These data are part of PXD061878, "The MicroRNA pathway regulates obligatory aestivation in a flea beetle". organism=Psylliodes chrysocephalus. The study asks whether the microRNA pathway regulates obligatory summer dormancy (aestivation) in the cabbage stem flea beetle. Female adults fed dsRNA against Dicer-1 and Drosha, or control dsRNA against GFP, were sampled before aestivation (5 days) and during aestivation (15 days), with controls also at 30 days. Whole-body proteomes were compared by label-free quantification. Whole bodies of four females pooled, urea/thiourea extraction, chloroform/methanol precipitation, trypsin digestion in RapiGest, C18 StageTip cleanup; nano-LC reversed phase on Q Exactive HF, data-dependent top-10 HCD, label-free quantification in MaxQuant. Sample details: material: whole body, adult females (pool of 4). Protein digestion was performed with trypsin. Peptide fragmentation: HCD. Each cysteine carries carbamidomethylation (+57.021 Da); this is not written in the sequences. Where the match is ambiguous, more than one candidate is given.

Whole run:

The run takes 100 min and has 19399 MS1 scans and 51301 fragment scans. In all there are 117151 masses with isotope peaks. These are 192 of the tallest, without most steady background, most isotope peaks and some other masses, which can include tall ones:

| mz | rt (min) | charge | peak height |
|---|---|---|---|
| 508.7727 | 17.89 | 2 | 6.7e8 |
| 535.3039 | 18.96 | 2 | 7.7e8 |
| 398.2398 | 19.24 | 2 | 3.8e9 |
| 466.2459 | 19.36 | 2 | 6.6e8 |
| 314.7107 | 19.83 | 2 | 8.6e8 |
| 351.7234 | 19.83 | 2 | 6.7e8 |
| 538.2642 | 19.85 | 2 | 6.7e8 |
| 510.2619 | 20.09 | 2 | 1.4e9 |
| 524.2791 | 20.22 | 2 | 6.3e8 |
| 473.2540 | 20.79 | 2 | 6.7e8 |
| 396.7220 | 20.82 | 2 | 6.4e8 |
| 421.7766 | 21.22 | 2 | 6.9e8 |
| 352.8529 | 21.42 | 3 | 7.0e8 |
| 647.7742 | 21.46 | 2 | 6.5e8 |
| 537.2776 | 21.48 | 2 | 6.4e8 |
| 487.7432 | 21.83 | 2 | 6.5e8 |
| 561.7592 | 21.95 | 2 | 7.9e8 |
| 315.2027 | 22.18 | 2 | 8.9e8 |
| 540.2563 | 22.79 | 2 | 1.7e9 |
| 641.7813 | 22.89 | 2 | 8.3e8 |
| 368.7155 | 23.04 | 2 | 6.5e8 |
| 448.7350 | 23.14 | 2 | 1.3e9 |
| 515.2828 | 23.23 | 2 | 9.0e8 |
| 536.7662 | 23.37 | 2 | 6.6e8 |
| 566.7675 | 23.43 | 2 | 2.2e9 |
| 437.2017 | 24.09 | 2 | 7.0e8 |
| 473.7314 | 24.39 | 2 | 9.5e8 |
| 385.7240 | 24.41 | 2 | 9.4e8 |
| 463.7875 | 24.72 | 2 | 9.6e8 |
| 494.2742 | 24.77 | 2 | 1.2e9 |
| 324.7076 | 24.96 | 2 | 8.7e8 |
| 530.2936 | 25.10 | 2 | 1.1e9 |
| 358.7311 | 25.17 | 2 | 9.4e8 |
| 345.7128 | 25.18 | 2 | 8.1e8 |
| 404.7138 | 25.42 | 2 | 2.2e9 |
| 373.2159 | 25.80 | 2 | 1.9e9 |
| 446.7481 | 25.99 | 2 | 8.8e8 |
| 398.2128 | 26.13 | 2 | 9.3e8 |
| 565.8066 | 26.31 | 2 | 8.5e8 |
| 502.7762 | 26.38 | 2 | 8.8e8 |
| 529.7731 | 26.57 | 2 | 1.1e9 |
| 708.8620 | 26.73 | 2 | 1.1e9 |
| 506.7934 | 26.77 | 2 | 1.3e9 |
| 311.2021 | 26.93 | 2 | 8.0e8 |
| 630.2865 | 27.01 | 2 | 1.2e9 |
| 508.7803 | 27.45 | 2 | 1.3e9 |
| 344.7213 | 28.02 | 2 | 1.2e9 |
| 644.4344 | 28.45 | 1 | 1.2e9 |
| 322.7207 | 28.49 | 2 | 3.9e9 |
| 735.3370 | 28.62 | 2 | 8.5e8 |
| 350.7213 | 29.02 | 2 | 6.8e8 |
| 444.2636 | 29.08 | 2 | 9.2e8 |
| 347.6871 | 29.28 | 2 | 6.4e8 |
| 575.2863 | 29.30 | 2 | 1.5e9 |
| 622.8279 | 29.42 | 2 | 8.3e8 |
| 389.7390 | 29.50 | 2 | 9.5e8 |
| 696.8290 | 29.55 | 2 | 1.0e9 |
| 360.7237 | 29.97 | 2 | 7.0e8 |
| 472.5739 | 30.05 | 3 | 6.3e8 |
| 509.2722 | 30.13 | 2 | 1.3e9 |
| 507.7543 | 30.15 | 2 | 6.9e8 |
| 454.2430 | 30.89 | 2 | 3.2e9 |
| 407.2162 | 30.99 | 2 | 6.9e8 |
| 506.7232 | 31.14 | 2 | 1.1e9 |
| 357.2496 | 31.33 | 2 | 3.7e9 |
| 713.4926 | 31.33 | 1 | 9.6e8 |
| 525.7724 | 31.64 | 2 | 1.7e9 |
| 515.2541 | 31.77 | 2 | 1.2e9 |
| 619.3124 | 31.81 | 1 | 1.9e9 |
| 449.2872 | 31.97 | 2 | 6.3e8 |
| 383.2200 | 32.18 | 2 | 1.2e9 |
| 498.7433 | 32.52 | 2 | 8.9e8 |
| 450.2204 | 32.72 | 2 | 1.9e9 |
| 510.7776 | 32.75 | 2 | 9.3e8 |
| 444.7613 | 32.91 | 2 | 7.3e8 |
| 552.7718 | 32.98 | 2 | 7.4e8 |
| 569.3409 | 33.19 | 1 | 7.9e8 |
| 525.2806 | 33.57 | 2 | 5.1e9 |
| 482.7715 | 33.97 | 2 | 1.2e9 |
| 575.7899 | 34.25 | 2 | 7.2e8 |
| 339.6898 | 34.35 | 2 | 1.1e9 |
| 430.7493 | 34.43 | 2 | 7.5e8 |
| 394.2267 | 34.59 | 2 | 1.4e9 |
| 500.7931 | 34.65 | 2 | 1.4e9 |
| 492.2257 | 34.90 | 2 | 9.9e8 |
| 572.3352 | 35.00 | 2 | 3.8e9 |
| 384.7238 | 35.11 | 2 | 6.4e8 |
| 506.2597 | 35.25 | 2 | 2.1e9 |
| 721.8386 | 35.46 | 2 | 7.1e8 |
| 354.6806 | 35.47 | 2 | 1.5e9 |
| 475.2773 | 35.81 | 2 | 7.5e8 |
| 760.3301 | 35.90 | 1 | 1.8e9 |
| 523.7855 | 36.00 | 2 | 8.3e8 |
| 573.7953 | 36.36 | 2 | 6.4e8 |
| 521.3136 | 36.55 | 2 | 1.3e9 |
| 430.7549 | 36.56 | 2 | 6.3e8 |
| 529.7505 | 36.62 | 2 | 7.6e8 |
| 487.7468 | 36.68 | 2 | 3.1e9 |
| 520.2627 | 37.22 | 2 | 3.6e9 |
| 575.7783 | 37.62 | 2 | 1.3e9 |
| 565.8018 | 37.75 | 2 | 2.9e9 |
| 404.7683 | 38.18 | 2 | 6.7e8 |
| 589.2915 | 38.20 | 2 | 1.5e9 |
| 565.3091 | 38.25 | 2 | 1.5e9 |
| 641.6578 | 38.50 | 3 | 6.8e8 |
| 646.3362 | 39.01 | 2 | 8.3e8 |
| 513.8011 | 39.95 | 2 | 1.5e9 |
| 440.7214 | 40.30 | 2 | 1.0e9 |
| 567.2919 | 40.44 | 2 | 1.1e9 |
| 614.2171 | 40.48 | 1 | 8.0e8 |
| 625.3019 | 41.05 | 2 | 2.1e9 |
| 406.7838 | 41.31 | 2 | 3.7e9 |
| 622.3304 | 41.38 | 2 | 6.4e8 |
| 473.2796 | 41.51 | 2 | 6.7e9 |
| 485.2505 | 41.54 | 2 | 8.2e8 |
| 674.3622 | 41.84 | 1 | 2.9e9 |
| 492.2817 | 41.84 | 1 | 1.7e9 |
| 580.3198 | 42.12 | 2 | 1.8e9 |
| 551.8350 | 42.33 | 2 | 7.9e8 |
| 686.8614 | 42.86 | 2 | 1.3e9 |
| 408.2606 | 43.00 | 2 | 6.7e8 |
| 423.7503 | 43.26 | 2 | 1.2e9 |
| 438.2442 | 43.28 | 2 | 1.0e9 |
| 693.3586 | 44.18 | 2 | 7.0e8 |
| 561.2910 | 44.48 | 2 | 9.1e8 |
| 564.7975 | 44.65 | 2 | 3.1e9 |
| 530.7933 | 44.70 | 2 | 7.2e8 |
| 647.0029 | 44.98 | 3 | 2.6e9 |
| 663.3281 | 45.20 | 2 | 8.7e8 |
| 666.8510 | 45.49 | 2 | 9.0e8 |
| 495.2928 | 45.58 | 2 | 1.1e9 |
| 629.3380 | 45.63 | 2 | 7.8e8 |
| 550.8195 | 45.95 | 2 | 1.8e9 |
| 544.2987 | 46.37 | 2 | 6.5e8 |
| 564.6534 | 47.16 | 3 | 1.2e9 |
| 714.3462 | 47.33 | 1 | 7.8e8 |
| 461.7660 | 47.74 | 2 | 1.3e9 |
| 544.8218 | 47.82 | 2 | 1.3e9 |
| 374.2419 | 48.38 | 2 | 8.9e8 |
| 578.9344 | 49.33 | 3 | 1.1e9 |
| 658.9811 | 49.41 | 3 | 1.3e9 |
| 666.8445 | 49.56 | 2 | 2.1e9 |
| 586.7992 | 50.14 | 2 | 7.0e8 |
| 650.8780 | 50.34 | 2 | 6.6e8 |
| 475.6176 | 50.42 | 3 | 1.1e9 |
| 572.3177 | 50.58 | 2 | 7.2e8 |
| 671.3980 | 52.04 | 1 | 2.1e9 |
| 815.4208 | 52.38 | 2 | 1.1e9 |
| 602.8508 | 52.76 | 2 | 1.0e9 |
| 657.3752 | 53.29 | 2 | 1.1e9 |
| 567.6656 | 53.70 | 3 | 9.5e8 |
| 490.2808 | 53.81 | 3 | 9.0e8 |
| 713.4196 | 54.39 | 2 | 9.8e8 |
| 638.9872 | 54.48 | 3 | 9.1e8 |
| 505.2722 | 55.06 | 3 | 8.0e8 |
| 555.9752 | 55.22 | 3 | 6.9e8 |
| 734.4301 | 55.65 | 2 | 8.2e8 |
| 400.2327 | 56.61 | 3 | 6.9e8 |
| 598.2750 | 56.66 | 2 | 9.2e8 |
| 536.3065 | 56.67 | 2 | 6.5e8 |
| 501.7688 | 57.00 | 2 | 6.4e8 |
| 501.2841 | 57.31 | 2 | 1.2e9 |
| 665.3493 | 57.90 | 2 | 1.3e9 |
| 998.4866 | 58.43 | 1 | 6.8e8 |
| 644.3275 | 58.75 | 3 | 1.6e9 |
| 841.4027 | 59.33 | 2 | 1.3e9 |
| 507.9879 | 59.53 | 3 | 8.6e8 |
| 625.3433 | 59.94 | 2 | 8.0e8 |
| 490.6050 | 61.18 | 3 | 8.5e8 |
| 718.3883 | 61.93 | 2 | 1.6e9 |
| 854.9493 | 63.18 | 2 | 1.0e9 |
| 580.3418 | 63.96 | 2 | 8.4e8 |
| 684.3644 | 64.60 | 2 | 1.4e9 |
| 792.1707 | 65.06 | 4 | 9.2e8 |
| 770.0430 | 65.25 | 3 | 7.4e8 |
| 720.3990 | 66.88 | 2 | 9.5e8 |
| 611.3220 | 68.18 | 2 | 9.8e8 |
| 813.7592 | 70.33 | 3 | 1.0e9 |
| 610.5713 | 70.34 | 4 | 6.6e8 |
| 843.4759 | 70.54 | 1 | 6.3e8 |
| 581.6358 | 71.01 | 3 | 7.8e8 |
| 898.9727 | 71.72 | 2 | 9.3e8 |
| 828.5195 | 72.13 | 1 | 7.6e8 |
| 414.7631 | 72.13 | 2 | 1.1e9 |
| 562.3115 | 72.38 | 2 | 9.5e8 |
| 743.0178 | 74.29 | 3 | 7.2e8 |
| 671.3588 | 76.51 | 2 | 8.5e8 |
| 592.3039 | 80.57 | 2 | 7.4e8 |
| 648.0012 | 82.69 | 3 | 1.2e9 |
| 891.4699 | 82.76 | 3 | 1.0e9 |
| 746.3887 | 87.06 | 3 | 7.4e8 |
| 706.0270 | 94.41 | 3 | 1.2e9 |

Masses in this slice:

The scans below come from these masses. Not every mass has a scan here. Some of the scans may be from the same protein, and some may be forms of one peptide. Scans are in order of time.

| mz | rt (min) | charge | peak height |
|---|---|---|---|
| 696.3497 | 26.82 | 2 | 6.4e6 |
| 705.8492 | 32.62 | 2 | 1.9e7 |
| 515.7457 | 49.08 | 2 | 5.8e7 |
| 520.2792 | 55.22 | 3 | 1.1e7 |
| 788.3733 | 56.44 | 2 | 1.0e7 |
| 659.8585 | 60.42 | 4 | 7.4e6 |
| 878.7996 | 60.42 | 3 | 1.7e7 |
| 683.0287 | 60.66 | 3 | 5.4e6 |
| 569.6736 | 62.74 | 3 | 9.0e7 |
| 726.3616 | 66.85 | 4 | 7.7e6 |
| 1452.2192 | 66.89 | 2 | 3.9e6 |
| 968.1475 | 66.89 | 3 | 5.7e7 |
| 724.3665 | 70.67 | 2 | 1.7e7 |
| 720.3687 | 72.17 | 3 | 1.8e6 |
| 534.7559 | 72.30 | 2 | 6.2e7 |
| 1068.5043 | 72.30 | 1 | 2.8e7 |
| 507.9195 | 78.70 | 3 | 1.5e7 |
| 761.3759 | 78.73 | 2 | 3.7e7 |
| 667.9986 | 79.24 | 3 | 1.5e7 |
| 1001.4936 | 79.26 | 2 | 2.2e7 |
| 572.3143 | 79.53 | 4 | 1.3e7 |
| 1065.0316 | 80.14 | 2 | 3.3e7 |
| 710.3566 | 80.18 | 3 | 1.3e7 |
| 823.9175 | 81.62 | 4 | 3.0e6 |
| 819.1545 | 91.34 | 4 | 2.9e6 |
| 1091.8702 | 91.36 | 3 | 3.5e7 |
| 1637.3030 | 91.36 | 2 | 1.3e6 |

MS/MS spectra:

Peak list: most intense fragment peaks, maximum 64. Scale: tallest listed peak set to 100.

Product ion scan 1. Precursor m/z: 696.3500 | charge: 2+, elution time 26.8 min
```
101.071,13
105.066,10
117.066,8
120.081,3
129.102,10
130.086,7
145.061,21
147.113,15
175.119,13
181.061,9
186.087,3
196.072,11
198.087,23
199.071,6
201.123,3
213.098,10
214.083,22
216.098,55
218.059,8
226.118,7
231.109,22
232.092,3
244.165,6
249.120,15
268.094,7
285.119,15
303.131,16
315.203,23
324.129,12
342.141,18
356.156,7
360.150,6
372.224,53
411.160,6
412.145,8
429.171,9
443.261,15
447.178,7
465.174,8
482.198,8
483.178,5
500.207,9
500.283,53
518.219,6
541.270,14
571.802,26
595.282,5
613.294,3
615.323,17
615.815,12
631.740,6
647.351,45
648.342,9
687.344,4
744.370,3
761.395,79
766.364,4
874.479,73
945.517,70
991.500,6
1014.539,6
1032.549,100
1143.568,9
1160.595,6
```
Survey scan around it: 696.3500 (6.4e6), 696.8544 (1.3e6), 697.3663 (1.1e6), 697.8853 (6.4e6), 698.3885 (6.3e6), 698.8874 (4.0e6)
Fragment annotation: 1032.549 y11; 761.395 y8; 874.479 y9; 945.517 y10; 216.098 internal SQ; 372.224 y4; 500.283 y6; 647.351 y7; 571.802 y12-H2O(2+); 198.087 internal SQ-H2O; 315.203 y3; 214.083 b3-H2O; 145.061 b2; 342.141 b4-H2O; 615.323 y13-H2O(2+); 303.131 internal SSQ; 285.119 internal SSQ-H2O; 147.113 y1; 443.261 y5; 101.071 immonium Q; 615.815 y13-NH3(2+); 129.102 y1-H2O; 500.207 b6-H2O; 429.171 b5-H2O; 117.066 a2; 447.178 b5; 226.118 internal AGP; 130.086 y1-NH3; 360.150 b4; 518.219 b6; 1014.539 y11-H2O; 1160.595 y12; 687.344 p-H2O(2+); 744.370 y8-NH3; 201.123 y2-NH3; 613.294 b7-H2O; 186.087 internal GAG; 120.081 immonium F; 232.092 b3
Best hit: GSSQSALNFGAGPAK
How sure: near certain
Source protein: phosphoserine transaminase (PSYICH_LOCUS8318, A0A9P0G9T0)

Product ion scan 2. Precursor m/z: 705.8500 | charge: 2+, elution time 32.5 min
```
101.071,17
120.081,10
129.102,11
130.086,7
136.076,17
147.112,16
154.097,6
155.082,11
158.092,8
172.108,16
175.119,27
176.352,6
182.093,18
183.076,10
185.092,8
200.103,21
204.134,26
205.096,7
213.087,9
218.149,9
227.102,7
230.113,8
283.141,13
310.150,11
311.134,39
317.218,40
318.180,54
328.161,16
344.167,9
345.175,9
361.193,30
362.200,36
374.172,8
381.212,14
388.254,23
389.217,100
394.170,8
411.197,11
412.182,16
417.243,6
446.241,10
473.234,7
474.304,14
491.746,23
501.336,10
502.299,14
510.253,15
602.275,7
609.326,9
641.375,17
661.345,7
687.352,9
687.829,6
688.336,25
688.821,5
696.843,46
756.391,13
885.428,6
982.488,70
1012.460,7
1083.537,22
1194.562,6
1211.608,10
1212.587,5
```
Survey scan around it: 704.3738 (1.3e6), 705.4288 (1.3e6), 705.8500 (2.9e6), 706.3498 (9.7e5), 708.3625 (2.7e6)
Fragment annotation: 982.488 y8; 696.843 p-H2O(2+); 311.134 b3-NH3; 491.746 y8(2+); 1083.537 y9; 200.103 b2; 182.093 b2-H2O; 101.071 a1; 136.076 immonium Y; 328.161 b3; 412.182 b4-NH3; 147.112 y1; 172.108 a2; 510.253 y4; 381.212 y3; 756.391 y6; 129.102 y1-H2O; 411.197 b4-H2O; 310.150 b3-H2O; 120.081 immonium F; 183.076 b2-NH3; 218.149 y2; 609.326 y5; 374.172 internal PEF; 230.113 internal QT; 130.086 y1-NH3; 227.102 internal PE; 1012.460 b9-H2O; 1194.562 y10-NH3; 885.428 y7
Best hit: QAQTPEFVEYAK
How sure: near certain
Source protein: Serine hydroxymethyltransferase (PSYICH_LOCUS1901, A0A9P0CFD9)

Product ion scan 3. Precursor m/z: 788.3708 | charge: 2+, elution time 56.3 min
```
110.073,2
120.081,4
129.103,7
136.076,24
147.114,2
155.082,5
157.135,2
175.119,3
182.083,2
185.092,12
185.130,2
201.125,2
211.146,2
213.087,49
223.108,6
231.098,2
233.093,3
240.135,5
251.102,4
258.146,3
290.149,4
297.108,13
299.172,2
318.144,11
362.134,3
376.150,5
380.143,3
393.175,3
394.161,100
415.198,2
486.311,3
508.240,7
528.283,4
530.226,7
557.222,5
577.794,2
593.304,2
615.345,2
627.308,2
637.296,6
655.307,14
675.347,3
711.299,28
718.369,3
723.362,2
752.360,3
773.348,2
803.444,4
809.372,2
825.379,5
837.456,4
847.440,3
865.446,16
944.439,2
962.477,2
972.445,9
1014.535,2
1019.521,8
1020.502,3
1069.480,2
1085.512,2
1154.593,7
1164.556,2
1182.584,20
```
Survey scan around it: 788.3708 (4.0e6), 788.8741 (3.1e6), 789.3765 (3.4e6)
Fragment annotation: 394.161 y3; 213.087 internal PD; 711.299 y6; 136.076 immonium Y; 1182.584 b10; 865.446 b7; 655.307 b5; 297.108 y2; 185.092 internal PD-CO; 318.144 internal PGY; 1019.521 b9; 530.226 internal PGYPD; 508.240 b4; 1154.593 a10; 223.108 a2; 637.296 b5-H2O; 557.222 y4; 155.082 internal PG; 240.135 internal EK-H2O; 376.150 y3-H2O; 528.283 internal PLPGY; 251.102 b2; 120.081 immonium F; 362.134 b3-H2O; 752.360 b6; 847.440 b7-H2O; 486.311 internal KFPL; 380.143 b3; 233.093 b2-H2O; 258.146 internal EK; 211.146 internal PL; 415.198 internal PGYP; 182.083 y1
Best hit: YSEKFPLPGYPDY
How sure: near certain
Source protein: Serine hydroxymethyltransferase (PSYICH_LOCUS1901, A0A9P0CFD9)

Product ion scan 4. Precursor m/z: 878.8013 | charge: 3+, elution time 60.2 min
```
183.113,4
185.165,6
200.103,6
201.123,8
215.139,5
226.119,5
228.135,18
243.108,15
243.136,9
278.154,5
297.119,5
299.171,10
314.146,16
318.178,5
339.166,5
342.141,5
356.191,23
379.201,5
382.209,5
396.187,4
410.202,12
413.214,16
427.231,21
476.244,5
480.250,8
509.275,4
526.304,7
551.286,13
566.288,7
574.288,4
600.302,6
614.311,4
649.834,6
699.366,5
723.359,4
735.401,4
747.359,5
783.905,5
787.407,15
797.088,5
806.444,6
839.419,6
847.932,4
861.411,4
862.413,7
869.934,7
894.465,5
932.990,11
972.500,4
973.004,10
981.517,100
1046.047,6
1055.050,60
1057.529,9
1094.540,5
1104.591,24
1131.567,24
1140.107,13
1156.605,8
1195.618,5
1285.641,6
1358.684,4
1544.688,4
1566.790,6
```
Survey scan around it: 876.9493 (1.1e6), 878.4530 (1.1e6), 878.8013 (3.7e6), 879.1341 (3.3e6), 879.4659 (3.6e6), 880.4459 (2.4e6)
Fragment annotation: 981.517 y20(2+); 1055.050 y21(2+); 1104.591 y11; 356.191 b3; 427.231 b4; 228.135 b2; 314.146 internal NQA; 413.214 internal NQAV; 243.108 internal NQ; 551.286 y5; 1140.107 y23(2+); 410.202 b4-NH3; 932.990 y19(2+); 299.171 internal QAV; 973.004 y20-NH3(2+); 480.250 y4; 526.304 b5; 1566.790 y16; 200.103 internal QA; 839.419 y17-NH3(2+); 806.444 y8; 1046.047 y21-H2O(2+); 783.905 y16(2+); 339.166 b3-NH3; 379.201 y3; 278.154 y2; 1195.618 y24-NH3(2+); 509.275 b5-NH3; 847.932 y17(2+); 735.401 y7; 972.500 y20-H2O(2+)
Best hit: INQAVFPGLQGGPHNNAIAAIATTMK
How sure: near certain
Source protein: Serine hydroxymethyltransferase (PSYICH_LOCUS1901, A0A9P0CFD9)

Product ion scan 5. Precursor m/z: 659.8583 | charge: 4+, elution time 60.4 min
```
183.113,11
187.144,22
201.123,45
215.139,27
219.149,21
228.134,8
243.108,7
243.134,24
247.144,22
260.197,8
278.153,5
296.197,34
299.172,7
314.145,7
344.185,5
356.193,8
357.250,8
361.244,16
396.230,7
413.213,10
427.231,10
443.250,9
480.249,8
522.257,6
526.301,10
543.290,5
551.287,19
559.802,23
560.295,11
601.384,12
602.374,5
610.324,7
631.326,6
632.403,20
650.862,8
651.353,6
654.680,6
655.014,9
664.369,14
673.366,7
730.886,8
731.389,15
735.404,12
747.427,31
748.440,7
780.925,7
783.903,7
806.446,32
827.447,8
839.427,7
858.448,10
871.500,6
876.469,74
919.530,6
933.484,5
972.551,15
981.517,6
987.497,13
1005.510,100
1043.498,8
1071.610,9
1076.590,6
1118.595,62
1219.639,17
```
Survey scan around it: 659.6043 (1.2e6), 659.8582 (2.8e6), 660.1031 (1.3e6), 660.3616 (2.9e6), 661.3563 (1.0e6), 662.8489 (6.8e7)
Fragment annotation: 806.446 y8; 551.287 y5; 972.551 y10-H2O; 664.369 y6; 735.404 y7; 427.231 b4; 526.301 b5; 413.213 internal NQAV; 655.014 y20(3+) M+1; 480.249 y4; 356.193 b3; 228.134 b2; 827.447 b8; 783.903 y16(2+); 243.108 internal QGG; 314.145 internal NQA; 299.172 internal QAV; 839.427 y17-NH3(2+); 673.366 b6; 654.680 y20(3+); 981.517 y20(2+); 919.530 y9; 278.153 y2
Best hit: INQAVFPGLQGGPHNNAIAAIATTMK as its M+2 isotope
How sure: likely
Source protein: Serine hydroxymethyltransferase (PSYICH_LOCUS1901, A0A9P0CFD9), if the peptide is right

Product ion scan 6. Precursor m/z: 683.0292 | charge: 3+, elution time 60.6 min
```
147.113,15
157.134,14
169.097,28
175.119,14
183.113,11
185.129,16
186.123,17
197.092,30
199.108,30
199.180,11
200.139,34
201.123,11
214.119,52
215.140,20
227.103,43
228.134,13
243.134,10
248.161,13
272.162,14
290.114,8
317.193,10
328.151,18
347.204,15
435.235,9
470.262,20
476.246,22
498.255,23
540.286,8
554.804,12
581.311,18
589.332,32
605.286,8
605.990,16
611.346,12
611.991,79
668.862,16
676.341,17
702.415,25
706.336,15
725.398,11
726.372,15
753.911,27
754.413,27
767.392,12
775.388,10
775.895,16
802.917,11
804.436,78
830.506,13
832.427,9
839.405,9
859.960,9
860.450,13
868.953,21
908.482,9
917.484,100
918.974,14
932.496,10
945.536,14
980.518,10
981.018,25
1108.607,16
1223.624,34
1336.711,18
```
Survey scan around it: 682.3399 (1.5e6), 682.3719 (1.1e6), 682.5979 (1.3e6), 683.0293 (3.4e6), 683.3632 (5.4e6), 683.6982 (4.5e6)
Fragment annotation: 917.484 y16(2+); 611.991 y16(3+); 804.436 y14(2+); 214.119 b2; 227.103 internal PE; 1223.624 y10; 589.332 y5; 199.108 internal PE-CO; 197.092 b2-NH3; 754.413 y13(2+) M+1; 753.911 y13(2+); 702.415 y6; 498.255 internal PETGL; 476.246 y4; 868.953 y15(2+); 215.140 internal LE-CO; 1336.711 y11; 328.151 internal PET; 186.123 a2; 668.862 y11(2+); 1108.607 y9; 347.204 y3; 945.536 y8; 175.119 y1; 272.162 internal TGL; 860.450 y15-NH3(2+); 830.506 y7; 554.804 y9(2+); 725.398 y12(2+); 243.134 internal LE; 908.482 y16-H2O(2+); 859.960 y15-H2O(2+)
Best hit: VNPETGLIDYDKLLETAR
How sure: near certain
Source protein: Serine hydroxymethyltransferase (PSYICH_LOCUS1901, A0A9P0CFD9)

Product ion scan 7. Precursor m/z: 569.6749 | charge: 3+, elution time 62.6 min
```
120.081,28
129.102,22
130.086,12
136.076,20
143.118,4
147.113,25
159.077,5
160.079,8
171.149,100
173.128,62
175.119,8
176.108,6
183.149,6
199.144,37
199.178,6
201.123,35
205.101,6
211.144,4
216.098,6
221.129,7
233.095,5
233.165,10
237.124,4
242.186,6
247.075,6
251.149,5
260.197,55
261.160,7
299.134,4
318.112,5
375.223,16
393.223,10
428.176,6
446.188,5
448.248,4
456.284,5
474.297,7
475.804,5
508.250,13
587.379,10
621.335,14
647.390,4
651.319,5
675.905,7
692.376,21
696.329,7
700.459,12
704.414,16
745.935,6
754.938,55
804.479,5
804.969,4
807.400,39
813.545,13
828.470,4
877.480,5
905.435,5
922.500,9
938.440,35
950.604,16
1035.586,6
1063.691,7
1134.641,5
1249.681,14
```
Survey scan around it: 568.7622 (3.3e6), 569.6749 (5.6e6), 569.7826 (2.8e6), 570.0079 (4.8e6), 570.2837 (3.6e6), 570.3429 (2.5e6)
Fragment annotation: 171.149 a2; 173.128 internal VT-CO; 754.938 y14(2+); 260.197 y2; 199.144 b2; 201.123 internal VT; 147.113 y1; 129.102 y1-H2O; 375.223 y3; 704.414 y13(2+); 950.604 y8; 813.545 y7; 130.086 y1-NH3; 700.459 y6; 587.379 y5; 474.297 y4; 1063.691 y9; 675.905 y12(2+); 242.186 y2-H2O; 745.935 y14-H2O(2+); 216.098 internal TGG; 251.149 internal LH; 159.077 internal TG; 475.804 y8(2+); 804.479 y15(2+); 456.284 y4-H2O; 647.390 y11(2+)
Best hit: VVTGGTELHLLLVDLK
How sure: near certain
Source protein: Serine hydroxymethyltransferase (PSYICH_LOCUS1901, A0A9P0CFD9)

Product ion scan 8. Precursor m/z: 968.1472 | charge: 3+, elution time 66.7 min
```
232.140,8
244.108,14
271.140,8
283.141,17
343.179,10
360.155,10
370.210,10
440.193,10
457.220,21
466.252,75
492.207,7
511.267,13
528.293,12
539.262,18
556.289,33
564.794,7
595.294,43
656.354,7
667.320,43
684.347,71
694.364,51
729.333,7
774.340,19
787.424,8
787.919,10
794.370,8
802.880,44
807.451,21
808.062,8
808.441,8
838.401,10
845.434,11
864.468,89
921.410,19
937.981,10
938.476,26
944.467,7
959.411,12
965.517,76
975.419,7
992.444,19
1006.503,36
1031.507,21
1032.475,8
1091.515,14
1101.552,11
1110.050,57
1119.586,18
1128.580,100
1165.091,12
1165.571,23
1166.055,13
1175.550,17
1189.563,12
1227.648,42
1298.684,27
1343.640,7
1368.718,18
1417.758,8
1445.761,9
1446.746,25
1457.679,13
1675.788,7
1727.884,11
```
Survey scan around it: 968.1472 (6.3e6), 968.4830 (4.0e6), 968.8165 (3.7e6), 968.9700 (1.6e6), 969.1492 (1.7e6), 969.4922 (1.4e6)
Fragment annotation: 1128.580 y10; 864.468 y8; 965.517 y9; 466.252 y4; 684.347 b6; 1110.050 y21(2+); 694.364 y6; 667.320 b6-NH3; 595.294 y5; 1227.648 y11; 556.289 b5; 1298.684 y12; 1165.571 y22-NH3(2+); 807.451 y7; 457.220 b4; 539.262 b5-NH3; 283.141 internal PAN; 1175.550 b11; 244.108 b2; 1457.679 b14; 528.293 a5; 1727.884 y16; 370.210 internal GVNV; 440.193 b4-NH3; 343.179 b3; 1445.761 y13; 232.140 y2; 271.140 internal GVN; 1675.788 b16; 656.354 a6; 1343.640 b13; 564.794 y10(2+); 944.467 b8; 492.207 internal PYSGS
Best hit: WGVNVQPYSGSPANFAVYTGIVEPHGR
How sure: near certain
Source protein: Serine hydroxymethyltransferase (PSYICH_LOCUS1901, A0A9P0CFD9)

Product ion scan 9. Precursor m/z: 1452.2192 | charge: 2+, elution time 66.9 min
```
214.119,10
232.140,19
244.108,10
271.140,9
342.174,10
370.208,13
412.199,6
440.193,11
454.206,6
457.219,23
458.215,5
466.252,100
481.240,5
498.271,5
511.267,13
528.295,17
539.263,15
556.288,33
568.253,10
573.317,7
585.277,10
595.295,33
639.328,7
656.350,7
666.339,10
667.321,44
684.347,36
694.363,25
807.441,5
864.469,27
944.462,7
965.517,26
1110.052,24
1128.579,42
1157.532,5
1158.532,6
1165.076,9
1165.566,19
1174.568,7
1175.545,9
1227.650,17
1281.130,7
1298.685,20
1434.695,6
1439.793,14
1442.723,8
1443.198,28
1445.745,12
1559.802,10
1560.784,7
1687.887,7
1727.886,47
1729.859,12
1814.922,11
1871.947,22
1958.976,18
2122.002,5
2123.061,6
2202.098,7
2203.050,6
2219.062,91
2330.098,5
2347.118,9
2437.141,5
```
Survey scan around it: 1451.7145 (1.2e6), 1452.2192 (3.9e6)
Fragment annotation: 466.252 y4; 1727.886 y16; 667.321 b6-NH3; 1128.579 y10; 684.347 b6; 595.295 y5; 556.288 b5; 1443.198 p-NH3(2+); 864.469 y8; 965.517 y9; 694.363 y6; 1110.052 y21(2+); 457.219 b4; 1871.947 y18; 1298.685 y12; 1165.566 y22-NH3(2+); 232.140 y2; 1958.976 y19; 528.295 a5; 1227.650 y11; 539.263 b5-NH3; 370.208 internal GVNV; 1445.745 y13; 440.193 b4-NH3; 1814.922 y17; 214.119 internal VN; 666.339 b6-H2O; 1559.802 y14; 244.108 b2; 1165.076 y22-H2O(2+); 1175.545 b11; 271.140 internal GVN; 1442.723 p-H2O(2+); 944.462 b8; 656.350 a6; 1158.532 b11-NH3; 1157.532 b11-H2O; 807.441 y7
Best hit: WGVNVQPYSGSPANFAVYTGIVEPHGR as its M+1 isotope
How sure: near certain
Source protein: Serine hydroxymethyltransferase (PSYICH_LOCUS1901, A0A9P0CFD9)

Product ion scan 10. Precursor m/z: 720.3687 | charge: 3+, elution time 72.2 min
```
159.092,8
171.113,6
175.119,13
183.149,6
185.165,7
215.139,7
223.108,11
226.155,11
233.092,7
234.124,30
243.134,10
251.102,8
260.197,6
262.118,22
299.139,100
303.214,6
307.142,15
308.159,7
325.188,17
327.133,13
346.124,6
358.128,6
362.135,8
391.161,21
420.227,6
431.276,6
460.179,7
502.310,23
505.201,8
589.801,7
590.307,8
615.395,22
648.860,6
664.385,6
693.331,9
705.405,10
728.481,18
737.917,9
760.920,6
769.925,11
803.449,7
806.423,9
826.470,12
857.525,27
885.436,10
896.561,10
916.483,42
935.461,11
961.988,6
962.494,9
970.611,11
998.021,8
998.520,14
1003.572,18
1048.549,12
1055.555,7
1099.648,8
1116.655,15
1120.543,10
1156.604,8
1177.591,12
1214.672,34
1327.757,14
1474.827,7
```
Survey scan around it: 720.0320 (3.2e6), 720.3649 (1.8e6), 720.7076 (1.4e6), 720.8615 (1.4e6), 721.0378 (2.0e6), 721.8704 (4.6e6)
Fragment annotation: 299.139 a2; 916.483 y16(2+); 1214.672 y10; 857.525 y7; 502.310 y4; 615.395 y5; 391.161 internal NEF; 728.481 y6; 1327.757 y11; 998.520 y17(2+) M+1; 327.133 b2; 175.119 y1; 970.611 y8; 243.134 internal EI; 737.917 y12(2+); 1099.648 y9; 998.021 y17(2+); 215.139 internal EI-CO; 1474.827 y12; 664.385 y11(2+); 431.276 y3; 303.214 y2
Best hit: YYGGNEFIDEIEILAQKR as its M+1 isotope
How sure: near certain
Source protein: Serine hydroxymethyltransferase (PSYICH_LOCUS1901, A0A9P0CFD9)

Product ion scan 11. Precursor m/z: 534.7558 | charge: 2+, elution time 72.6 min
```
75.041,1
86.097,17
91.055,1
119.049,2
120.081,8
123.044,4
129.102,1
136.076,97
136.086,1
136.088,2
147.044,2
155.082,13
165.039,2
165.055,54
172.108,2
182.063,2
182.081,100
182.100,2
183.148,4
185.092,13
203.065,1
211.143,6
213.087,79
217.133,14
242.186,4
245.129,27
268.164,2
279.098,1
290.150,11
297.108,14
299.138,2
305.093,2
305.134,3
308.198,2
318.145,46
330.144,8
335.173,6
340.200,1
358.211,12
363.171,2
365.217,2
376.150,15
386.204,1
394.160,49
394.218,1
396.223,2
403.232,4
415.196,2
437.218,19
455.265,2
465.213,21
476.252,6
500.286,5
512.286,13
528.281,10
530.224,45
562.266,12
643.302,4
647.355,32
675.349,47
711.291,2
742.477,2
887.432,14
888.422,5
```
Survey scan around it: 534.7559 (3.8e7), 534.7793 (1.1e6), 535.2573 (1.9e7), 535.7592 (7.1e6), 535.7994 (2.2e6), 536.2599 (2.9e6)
Compared with scan 3, the neutral mass is about 507.23 Da lighter. Shared peaks include that scan's y1, y2, y3 and y6. Shifted by that mass: scan 3's b6 to 245.129 (b2 here), b7 to 358.211 (b3 here), b9 to 512.286 (b5 here), b10 to 675.349 (b6 here).
Fragment annotation: 182.081 y1; 136.076 immonium Y; 213.087 internal PD; 394.160 y3; 675.349 b6; 318.145 internal PGY; 530.224 internal PGYPD; 647.355 a6; 245.129 b2; 86.097 immonium L/I; 376.150 y3-H2O; 297.108 y2; 887.432 b8; 217.133 a2; 155.082 internal PG; 185.092 internal PD-CO; 512.286 b5; 358.211 b3; 528.281 internal PLPGY; 120.081 immonium F; 211.143 internal PL; 183.148 internal PL-CO; 415.196 internal PGYP; 455.265 b4; 365.217 internal PLPG; 268.164 internal LPG; 711.291 y6; 308.198 internal PLP; 279.098 y2-H2O; 340.200 b3-H2O
Best hit: FPLPGYPDY
How sure: near certain
Source protein: Serine hydroxymethyltransferase (PSYICH_LOCUS1901, A0A9P0CFD9)

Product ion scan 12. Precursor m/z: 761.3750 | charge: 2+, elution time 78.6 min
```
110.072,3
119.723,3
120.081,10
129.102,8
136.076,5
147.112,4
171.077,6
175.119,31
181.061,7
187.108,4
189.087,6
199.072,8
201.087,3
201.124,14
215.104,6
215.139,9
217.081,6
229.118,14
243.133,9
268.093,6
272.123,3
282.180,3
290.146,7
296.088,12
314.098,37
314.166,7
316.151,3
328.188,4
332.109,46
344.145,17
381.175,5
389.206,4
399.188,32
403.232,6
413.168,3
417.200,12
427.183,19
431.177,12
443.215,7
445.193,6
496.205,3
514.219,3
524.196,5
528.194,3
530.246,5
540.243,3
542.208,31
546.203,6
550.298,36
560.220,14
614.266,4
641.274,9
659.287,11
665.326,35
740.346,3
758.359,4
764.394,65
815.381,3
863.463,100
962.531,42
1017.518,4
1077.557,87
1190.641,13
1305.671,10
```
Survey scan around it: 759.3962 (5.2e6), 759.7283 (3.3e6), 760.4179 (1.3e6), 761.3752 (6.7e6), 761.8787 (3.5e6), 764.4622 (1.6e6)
Fragment annotation: 863.463 y7; 1077.557 y9; 764.394 y6; 332.109 b3; 962.531 y8; 314.098 b3-H2O; 550.298 y4; 665.326 y5; 542.208 b5-H2O; 175.119 y1; 427.183 b4-H2O; 344.145 internal DID; 201.124 internal DI-CO; 560.220 b5; 229.118 internal DI; 1190.641 y10; 431.177 internal SDID; 417.200 a4; 659.287 b6; 120.081 immonium F; 1305.671 y11; 641.274 b6-H2O; 199.072 b2-H2O; 290.146 y2; 443.215 internal DIDV; 403.232 y3; 217.081 b2; 189.087 a2; 445.193 b4; 215.104 internal DV; 187.108 internal DV-CO; 328.188 internal IDV; 758.359 b7; 740.346 b7-H2O; 316.151 internal SDI
Best hit: ESDIDVVVDFIDR
How sure: near certain
Source protein: Serine hydroxymethyltransferase (PSYICH_LOCUS1901, A0A9P0CFD9)

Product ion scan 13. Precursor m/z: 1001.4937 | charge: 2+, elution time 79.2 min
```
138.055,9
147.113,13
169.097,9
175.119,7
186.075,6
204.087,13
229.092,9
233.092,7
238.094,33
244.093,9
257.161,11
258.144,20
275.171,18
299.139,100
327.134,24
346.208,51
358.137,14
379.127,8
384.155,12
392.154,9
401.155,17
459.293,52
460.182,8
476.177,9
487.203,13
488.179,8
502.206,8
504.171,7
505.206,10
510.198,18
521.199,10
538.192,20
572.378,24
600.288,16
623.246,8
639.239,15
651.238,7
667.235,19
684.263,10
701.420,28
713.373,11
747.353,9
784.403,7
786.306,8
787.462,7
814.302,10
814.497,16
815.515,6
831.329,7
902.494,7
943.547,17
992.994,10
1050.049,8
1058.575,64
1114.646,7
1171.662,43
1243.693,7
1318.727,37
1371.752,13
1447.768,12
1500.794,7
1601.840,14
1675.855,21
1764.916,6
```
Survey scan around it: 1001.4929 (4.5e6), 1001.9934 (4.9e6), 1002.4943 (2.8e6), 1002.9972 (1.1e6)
Fragment annotation: 299.139 a2; 1058.575 y9; 459.293 y4; 346.208 y3; 1171.662 y10; 1318.727 y11; 701.420 y6; 572.378 y5; 327.134 b2; 1675.855 y15; 258.144 y2-NH3; 538.192 b5-NH3; 667.235 b6-NH3; 275.171 y2; 943.547 y8; 814.497 y7; 358.137 internal GGNE; 147.113 y1; 487.203 internal DEIE; 384.155 b3; 1447.768 y12; 257.161 y2-H2O; 684.263 b6; 814.302 b7-NH3; 244.093 internal NE; 229.092 internal GGN; 392.154 internal YGGN; 831.329 b7
Best hit: YYGGNEFIDEIEILAQK
How sure: near certain
Source protein: Serine hydroxymethyltransferase (PSYICH_LOCUS1901, A0A9P0CFD9)

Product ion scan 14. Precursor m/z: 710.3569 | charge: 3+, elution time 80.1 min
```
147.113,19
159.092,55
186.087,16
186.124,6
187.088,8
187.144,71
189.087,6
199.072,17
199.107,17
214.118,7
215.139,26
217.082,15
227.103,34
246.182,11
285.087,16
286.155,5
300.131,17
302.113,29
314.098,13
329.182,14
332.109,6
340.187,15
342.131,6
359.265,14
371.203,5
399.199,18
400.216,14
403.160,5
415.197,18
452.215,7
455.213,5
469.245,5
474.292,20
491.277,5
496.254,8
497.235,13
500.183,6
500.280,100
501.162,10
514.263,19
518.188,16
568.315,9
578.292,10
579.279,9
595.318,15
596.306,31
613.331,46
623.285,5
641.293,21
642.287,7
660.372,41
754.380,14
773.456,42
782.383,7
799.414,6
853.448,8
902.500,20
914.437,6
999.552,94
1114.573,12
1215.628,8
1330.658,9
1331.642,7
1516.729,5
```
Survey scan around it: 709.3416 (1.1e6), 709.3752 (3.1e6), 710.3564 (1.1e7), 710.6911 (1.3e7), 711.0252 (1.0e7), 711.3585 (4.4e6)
Fragment annotation: 500.280 y8(2+); 999.552 y8; 187.144 a2; 159.092 immonium W; 613.331 b6; 773.456 y6; 660.372 y5; 227.103 internal PE; 596.306 b6-NH3; 302.113 internal WD; 215.139 b2; 641.293 internal PELWD; 902.500 y7; 474.292 y4; 514.263 b5; 147.113 y1; 399.199 internal NANV; 415.197 internal LWD; 199.072 internal DT-H2O; 199.107 internal PE-CO; 300.131 internal NAN; 518.188 internal WDTD; 186.087 internal NA; 340.187 internal PEL; 217.082 internal DT; 595.318 b6-H2O; 359.265 y3; 400.216 b4; 754.380 internal PELWDL; 329.182 b3; 497.235 b5-NH3; 314.098 internal DTD-H2O; 1114.573 y9; 246.182 y2; 1330.658 y11; 1215.628 y10; 496.254 b5-H2O; 782.383 b7-NH3; 214.118 internal NV; 799.414 b7; 342.131 internal DPE; 332.109 internal DTD; 189.087 internal DT-CO; 186.124 internal NV-CO; 914.437 b8; 286.155 internal VW; 491.277 y8-H2O(2+); 455.213 internal DPEL; 1516.729 y12; 403.160 internal WDT
Best hit: TLNANVWDTDPELWDLVK
How sure: near certain
Source protein: Serine hydroxymethyltransferase (PSYICH_LOCUS1901, A0A9P0CFD9)

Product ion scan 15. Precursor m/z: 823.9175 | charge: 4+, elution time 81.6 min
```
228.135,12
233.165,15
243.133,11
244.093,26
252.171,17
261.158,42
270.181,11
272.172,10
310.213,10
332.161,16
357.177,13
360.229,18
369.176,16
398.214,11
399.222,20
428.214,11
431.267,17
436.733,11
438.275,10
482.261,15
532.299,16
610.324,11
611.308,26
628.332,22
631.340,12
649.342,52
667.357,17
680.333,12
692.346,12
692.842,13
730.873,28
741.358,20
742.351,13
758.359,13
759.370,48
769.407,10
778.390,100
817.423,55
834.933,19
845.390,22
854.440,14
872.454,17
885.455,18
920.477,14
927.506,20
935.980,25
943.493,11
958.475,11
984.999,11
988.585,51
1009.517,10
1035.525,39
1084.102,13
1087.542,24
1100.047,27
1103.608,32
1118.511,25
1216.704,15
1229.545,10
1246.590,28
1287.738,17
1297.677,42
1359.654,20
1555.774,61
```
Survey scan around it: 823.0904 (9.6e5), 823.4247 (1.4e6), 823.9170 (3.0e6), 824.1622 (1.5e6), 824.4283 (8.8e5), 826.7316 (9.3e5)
Fragment annotation: 778.390 y13(2+); 1555.774 y13; 759.370 b7; 261.158 y2; 244.093 internal EN; 611.308 b6-NH3; 935.980 y16(2+); 1118.511 y9; 845.390 y7; 628.332 b6; 741.358 b7-H2O; 1359.654 y11; 834.933 y14(2+); 885.455 y15(2+); 872.454 b8; 369.176 b4-NH3; 482.261 b5-NH3; 854.440 b8-H2O; 742.351 b7-NH3; 758.359 y6; 228.135 b2; 680.333 y11(2+); 610.324 b6-H2O; 943.493 b9; 958.475 y8; 243.133 internal LE; 398.214 y3; 310.213 internal LPV; 438.275 internal PVLQ; 1229.545 y10-NH3; 1009.517 y17(2+)
Best hit: QVTGLEMIASENFTTLPVLQCLSSCLHNK as its M+2 isotope
How sure: very likely
Source protein: Serine hydroxymethyltransferase (PSYICH_LOCUS1901, A0A9P0CFD9)

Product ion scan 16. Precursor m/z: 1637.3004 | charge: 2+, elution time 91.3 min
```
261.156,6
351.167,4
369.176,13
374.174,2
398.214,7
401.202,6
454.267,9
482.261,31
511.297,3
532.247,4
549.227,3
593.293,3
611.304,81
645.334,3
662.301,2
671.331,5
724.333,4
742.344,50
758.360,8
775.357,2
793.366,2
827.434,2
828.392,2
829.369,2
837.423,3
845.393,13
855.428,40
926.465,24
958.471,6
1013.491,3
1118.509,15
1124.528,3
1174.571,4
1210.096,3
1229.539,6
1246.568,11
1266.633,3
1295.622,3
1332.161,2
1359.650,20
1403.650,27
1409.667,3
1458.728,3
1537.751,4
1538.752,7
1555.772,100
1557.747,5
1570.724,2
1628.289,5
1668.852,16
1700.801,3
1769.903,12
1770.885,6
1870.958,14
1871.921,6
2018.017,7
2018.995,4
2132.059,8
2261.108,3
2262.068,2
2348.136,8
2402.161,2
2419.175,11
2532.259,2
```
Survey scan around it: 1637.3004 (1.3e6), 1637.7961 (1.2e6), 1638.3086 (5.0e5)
Fragment annotation: 1555.772 y13; 611.304 b6; 742.344 b7; 855.428 b8; 482.261 b5; 1403.650 b13; 926.465 b9; 1359.650 y11; 1668.852 y14; 1118.509 y9; 1870.958 y16; 845.393 y7; 369.176 b4; 1769.903 y15; 1246.568 y10; 2419.175 y21; 454.267 a5; 2348.136 y20; 758.360 y6; 2132.059 y18; 2018.017 y17; 1538.752 y13-NH3; 398.214 y3; 1229.539 y10-NH3; 401.202 internal TGLE; 958.471 y8; 261.156 y2; 671.331 y5; 1628.289 p-H2O(2+); 351.167 b4-H2O; 1537.751 y13-H2O; 1174.571 y20(2+); 724.333 b7-H2O; 1210.096 y21(2+); 2261.108 y19; 837.423 b8-H2O; 1458.728 y12; 1124.528 b11-H2O; 511.297 y4; 1013.491 b10; 1266.633 y22(2+); 593.293 b6-H2O; 2402.161 y21-NH3; 1332.161 y23(2+); 827.434 a8; 2532.259 y22; 374.174 internal LEM
Best hit: (pyro)-QVTGLEMIASENFTTLPVLQCLSSCLHNK
How sure: near certain
Source protein: Serine hydroxymethyltransferase (PSYICH_LOCUS1901, A0A9P0CFD9)

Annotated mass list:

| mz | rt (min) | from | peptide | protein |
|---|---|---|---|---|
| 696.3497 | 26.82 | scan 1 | GSSQSALNFGAGPAK | phosphoserine transaminase (A0A9P0G9T0) |
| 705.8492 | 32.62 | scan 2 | QAQTPEFVEYAK | Serine hydroxymethyltransferase (A0A9P0CFD9) |
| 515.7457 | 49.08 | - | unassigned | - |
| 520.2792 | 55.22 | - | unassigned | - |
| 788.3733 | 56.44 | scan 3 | YSEKFPLPGYPDY | Serine hydroxymethyltransferase (A0A9P0CFD9) |
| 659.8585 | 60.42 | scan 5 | INQAVFPGLQGGPHNNAIAAIATTMK as its M+2 isotope (uncertain) | Serine hydroxymethyltransferase (A0A9P0CFD9), if the peptide is right |
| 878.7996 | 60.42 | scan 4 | INQAVFPGLQGGPHNNAIAAIATTMK | Serine hydroxymethyltransferase (A0A9P0CFD9) |
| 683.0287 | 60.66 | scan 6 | VNPETGLIDYDKLLETAR | Serine hydroxymethyltransferase (A0A9P0CFD9) |
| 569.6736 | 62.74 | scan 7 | VVTGGTELHLLLVDLK | Serine hydroxymethyltransferase (A0A9P0CFD9) |
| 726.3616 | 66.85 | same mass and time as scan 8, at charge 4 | WGVNVQPYSGSPANFAVYTGIVEPHGR | Serine hydroxymethyltransferase (A0A9P0CFD9) |
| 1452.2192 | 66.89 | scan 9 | WGVNVQPYSGSPANFAVYTGIVEPHGR as its M+1 isotope | Serine hydroxymethyltransferase (A0A9P0CFD9) |
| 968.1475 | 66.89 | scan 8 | WGVNVQPYSGSPANFAVYTGIVEPHGR | Serine hydroxymethyltransferase (A0A9P0CFD9) |
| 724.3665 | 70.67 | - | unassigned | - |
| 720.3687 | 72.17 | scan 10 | YYGGNEFIDEIEILAQKR as its M+1 isotope | Serine hydroxymethyltransferase (A0A9P0CFD9) |
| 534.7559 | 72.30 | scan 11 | FPLPGYPDY | Serine hydroxymethyltransferase (A0A9P0CFD9) |
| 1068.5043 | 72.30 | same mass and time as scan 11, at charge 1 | FPLPGYPDY | Serine hydroxymethyltransferase (A0A9P0CFD9) |
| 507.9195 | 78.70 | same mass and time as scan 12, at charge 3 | ESDIDVVVDFIDR | Serine hydroxymethyltransferase (A0A9P0CFD9) |
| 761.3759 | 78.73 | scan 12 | ESDIDVVVDFIDR | Serine hydroxymethyltransferase (A0A9P0CFD9) |
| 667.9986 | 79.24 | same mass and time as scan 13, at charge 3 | YYGGNEFIDEIEILAQK | Serine hydroxymethyltransferase (A0A9P0CFD9) |
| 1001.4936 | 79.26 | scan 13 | YYGGNEFIDEIEILAQK | Serine hydroxymethyltransferase (A0A9P0CFD9) |
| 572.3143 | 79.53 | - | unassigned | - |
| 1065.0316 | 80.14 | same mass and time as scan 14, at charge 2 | TLNANVWDTDPELWDLVK | Serine hydroxymethyltransferase (A0A9P0CFD9) |
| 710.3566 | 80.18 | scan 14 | TLNANVWDTDPELWDLVK | Serine hydroxymethyltransferase (A0A9P0CFD9) |
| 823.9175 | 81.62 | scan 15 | QVTGLEMIASENFTTLPVLQCLSSCLHNK as its M+2 isotope | Serine hydroxymethyltransferase (A0A9P0CFD9) |
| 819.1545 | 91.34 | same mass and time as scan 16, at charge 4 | (pyro)-QVTGLEMIASENFTTLPVLQCLSSCLHNK | Serine hydroxymethyltransferase (A0A9P0CFD9) |
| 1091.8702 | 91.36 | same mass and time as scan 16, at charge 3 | (pyro)-QVTGLEMIASENFTTLPVLQCLSSCLHNK | Serine hydroxymethyltransferase (A0A9P0CFD9) |
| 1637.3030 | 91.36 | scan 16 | (pyro)-QVTGLEMIASENFTTLPVLQCLSSCLHNK | Serine hydroxymethyltransferase (A0A9P0CFD9) |

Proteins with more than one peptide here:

- Scans 2, 3, 4, 6, 7, 8, 9, 10, 11, 12, 13, 14, 15 and 16: 12 peptides of Serine hydroxymethyltransferase (PSYICH_LOCUS1901, A0A9P0CFD9). These scans cover residues 41-58, 64-92, 102-119, 131-157, 194-211, 311-348, 368-383, 434-446 and 489-501 of its 501 residues. Scan 5 may belong here too.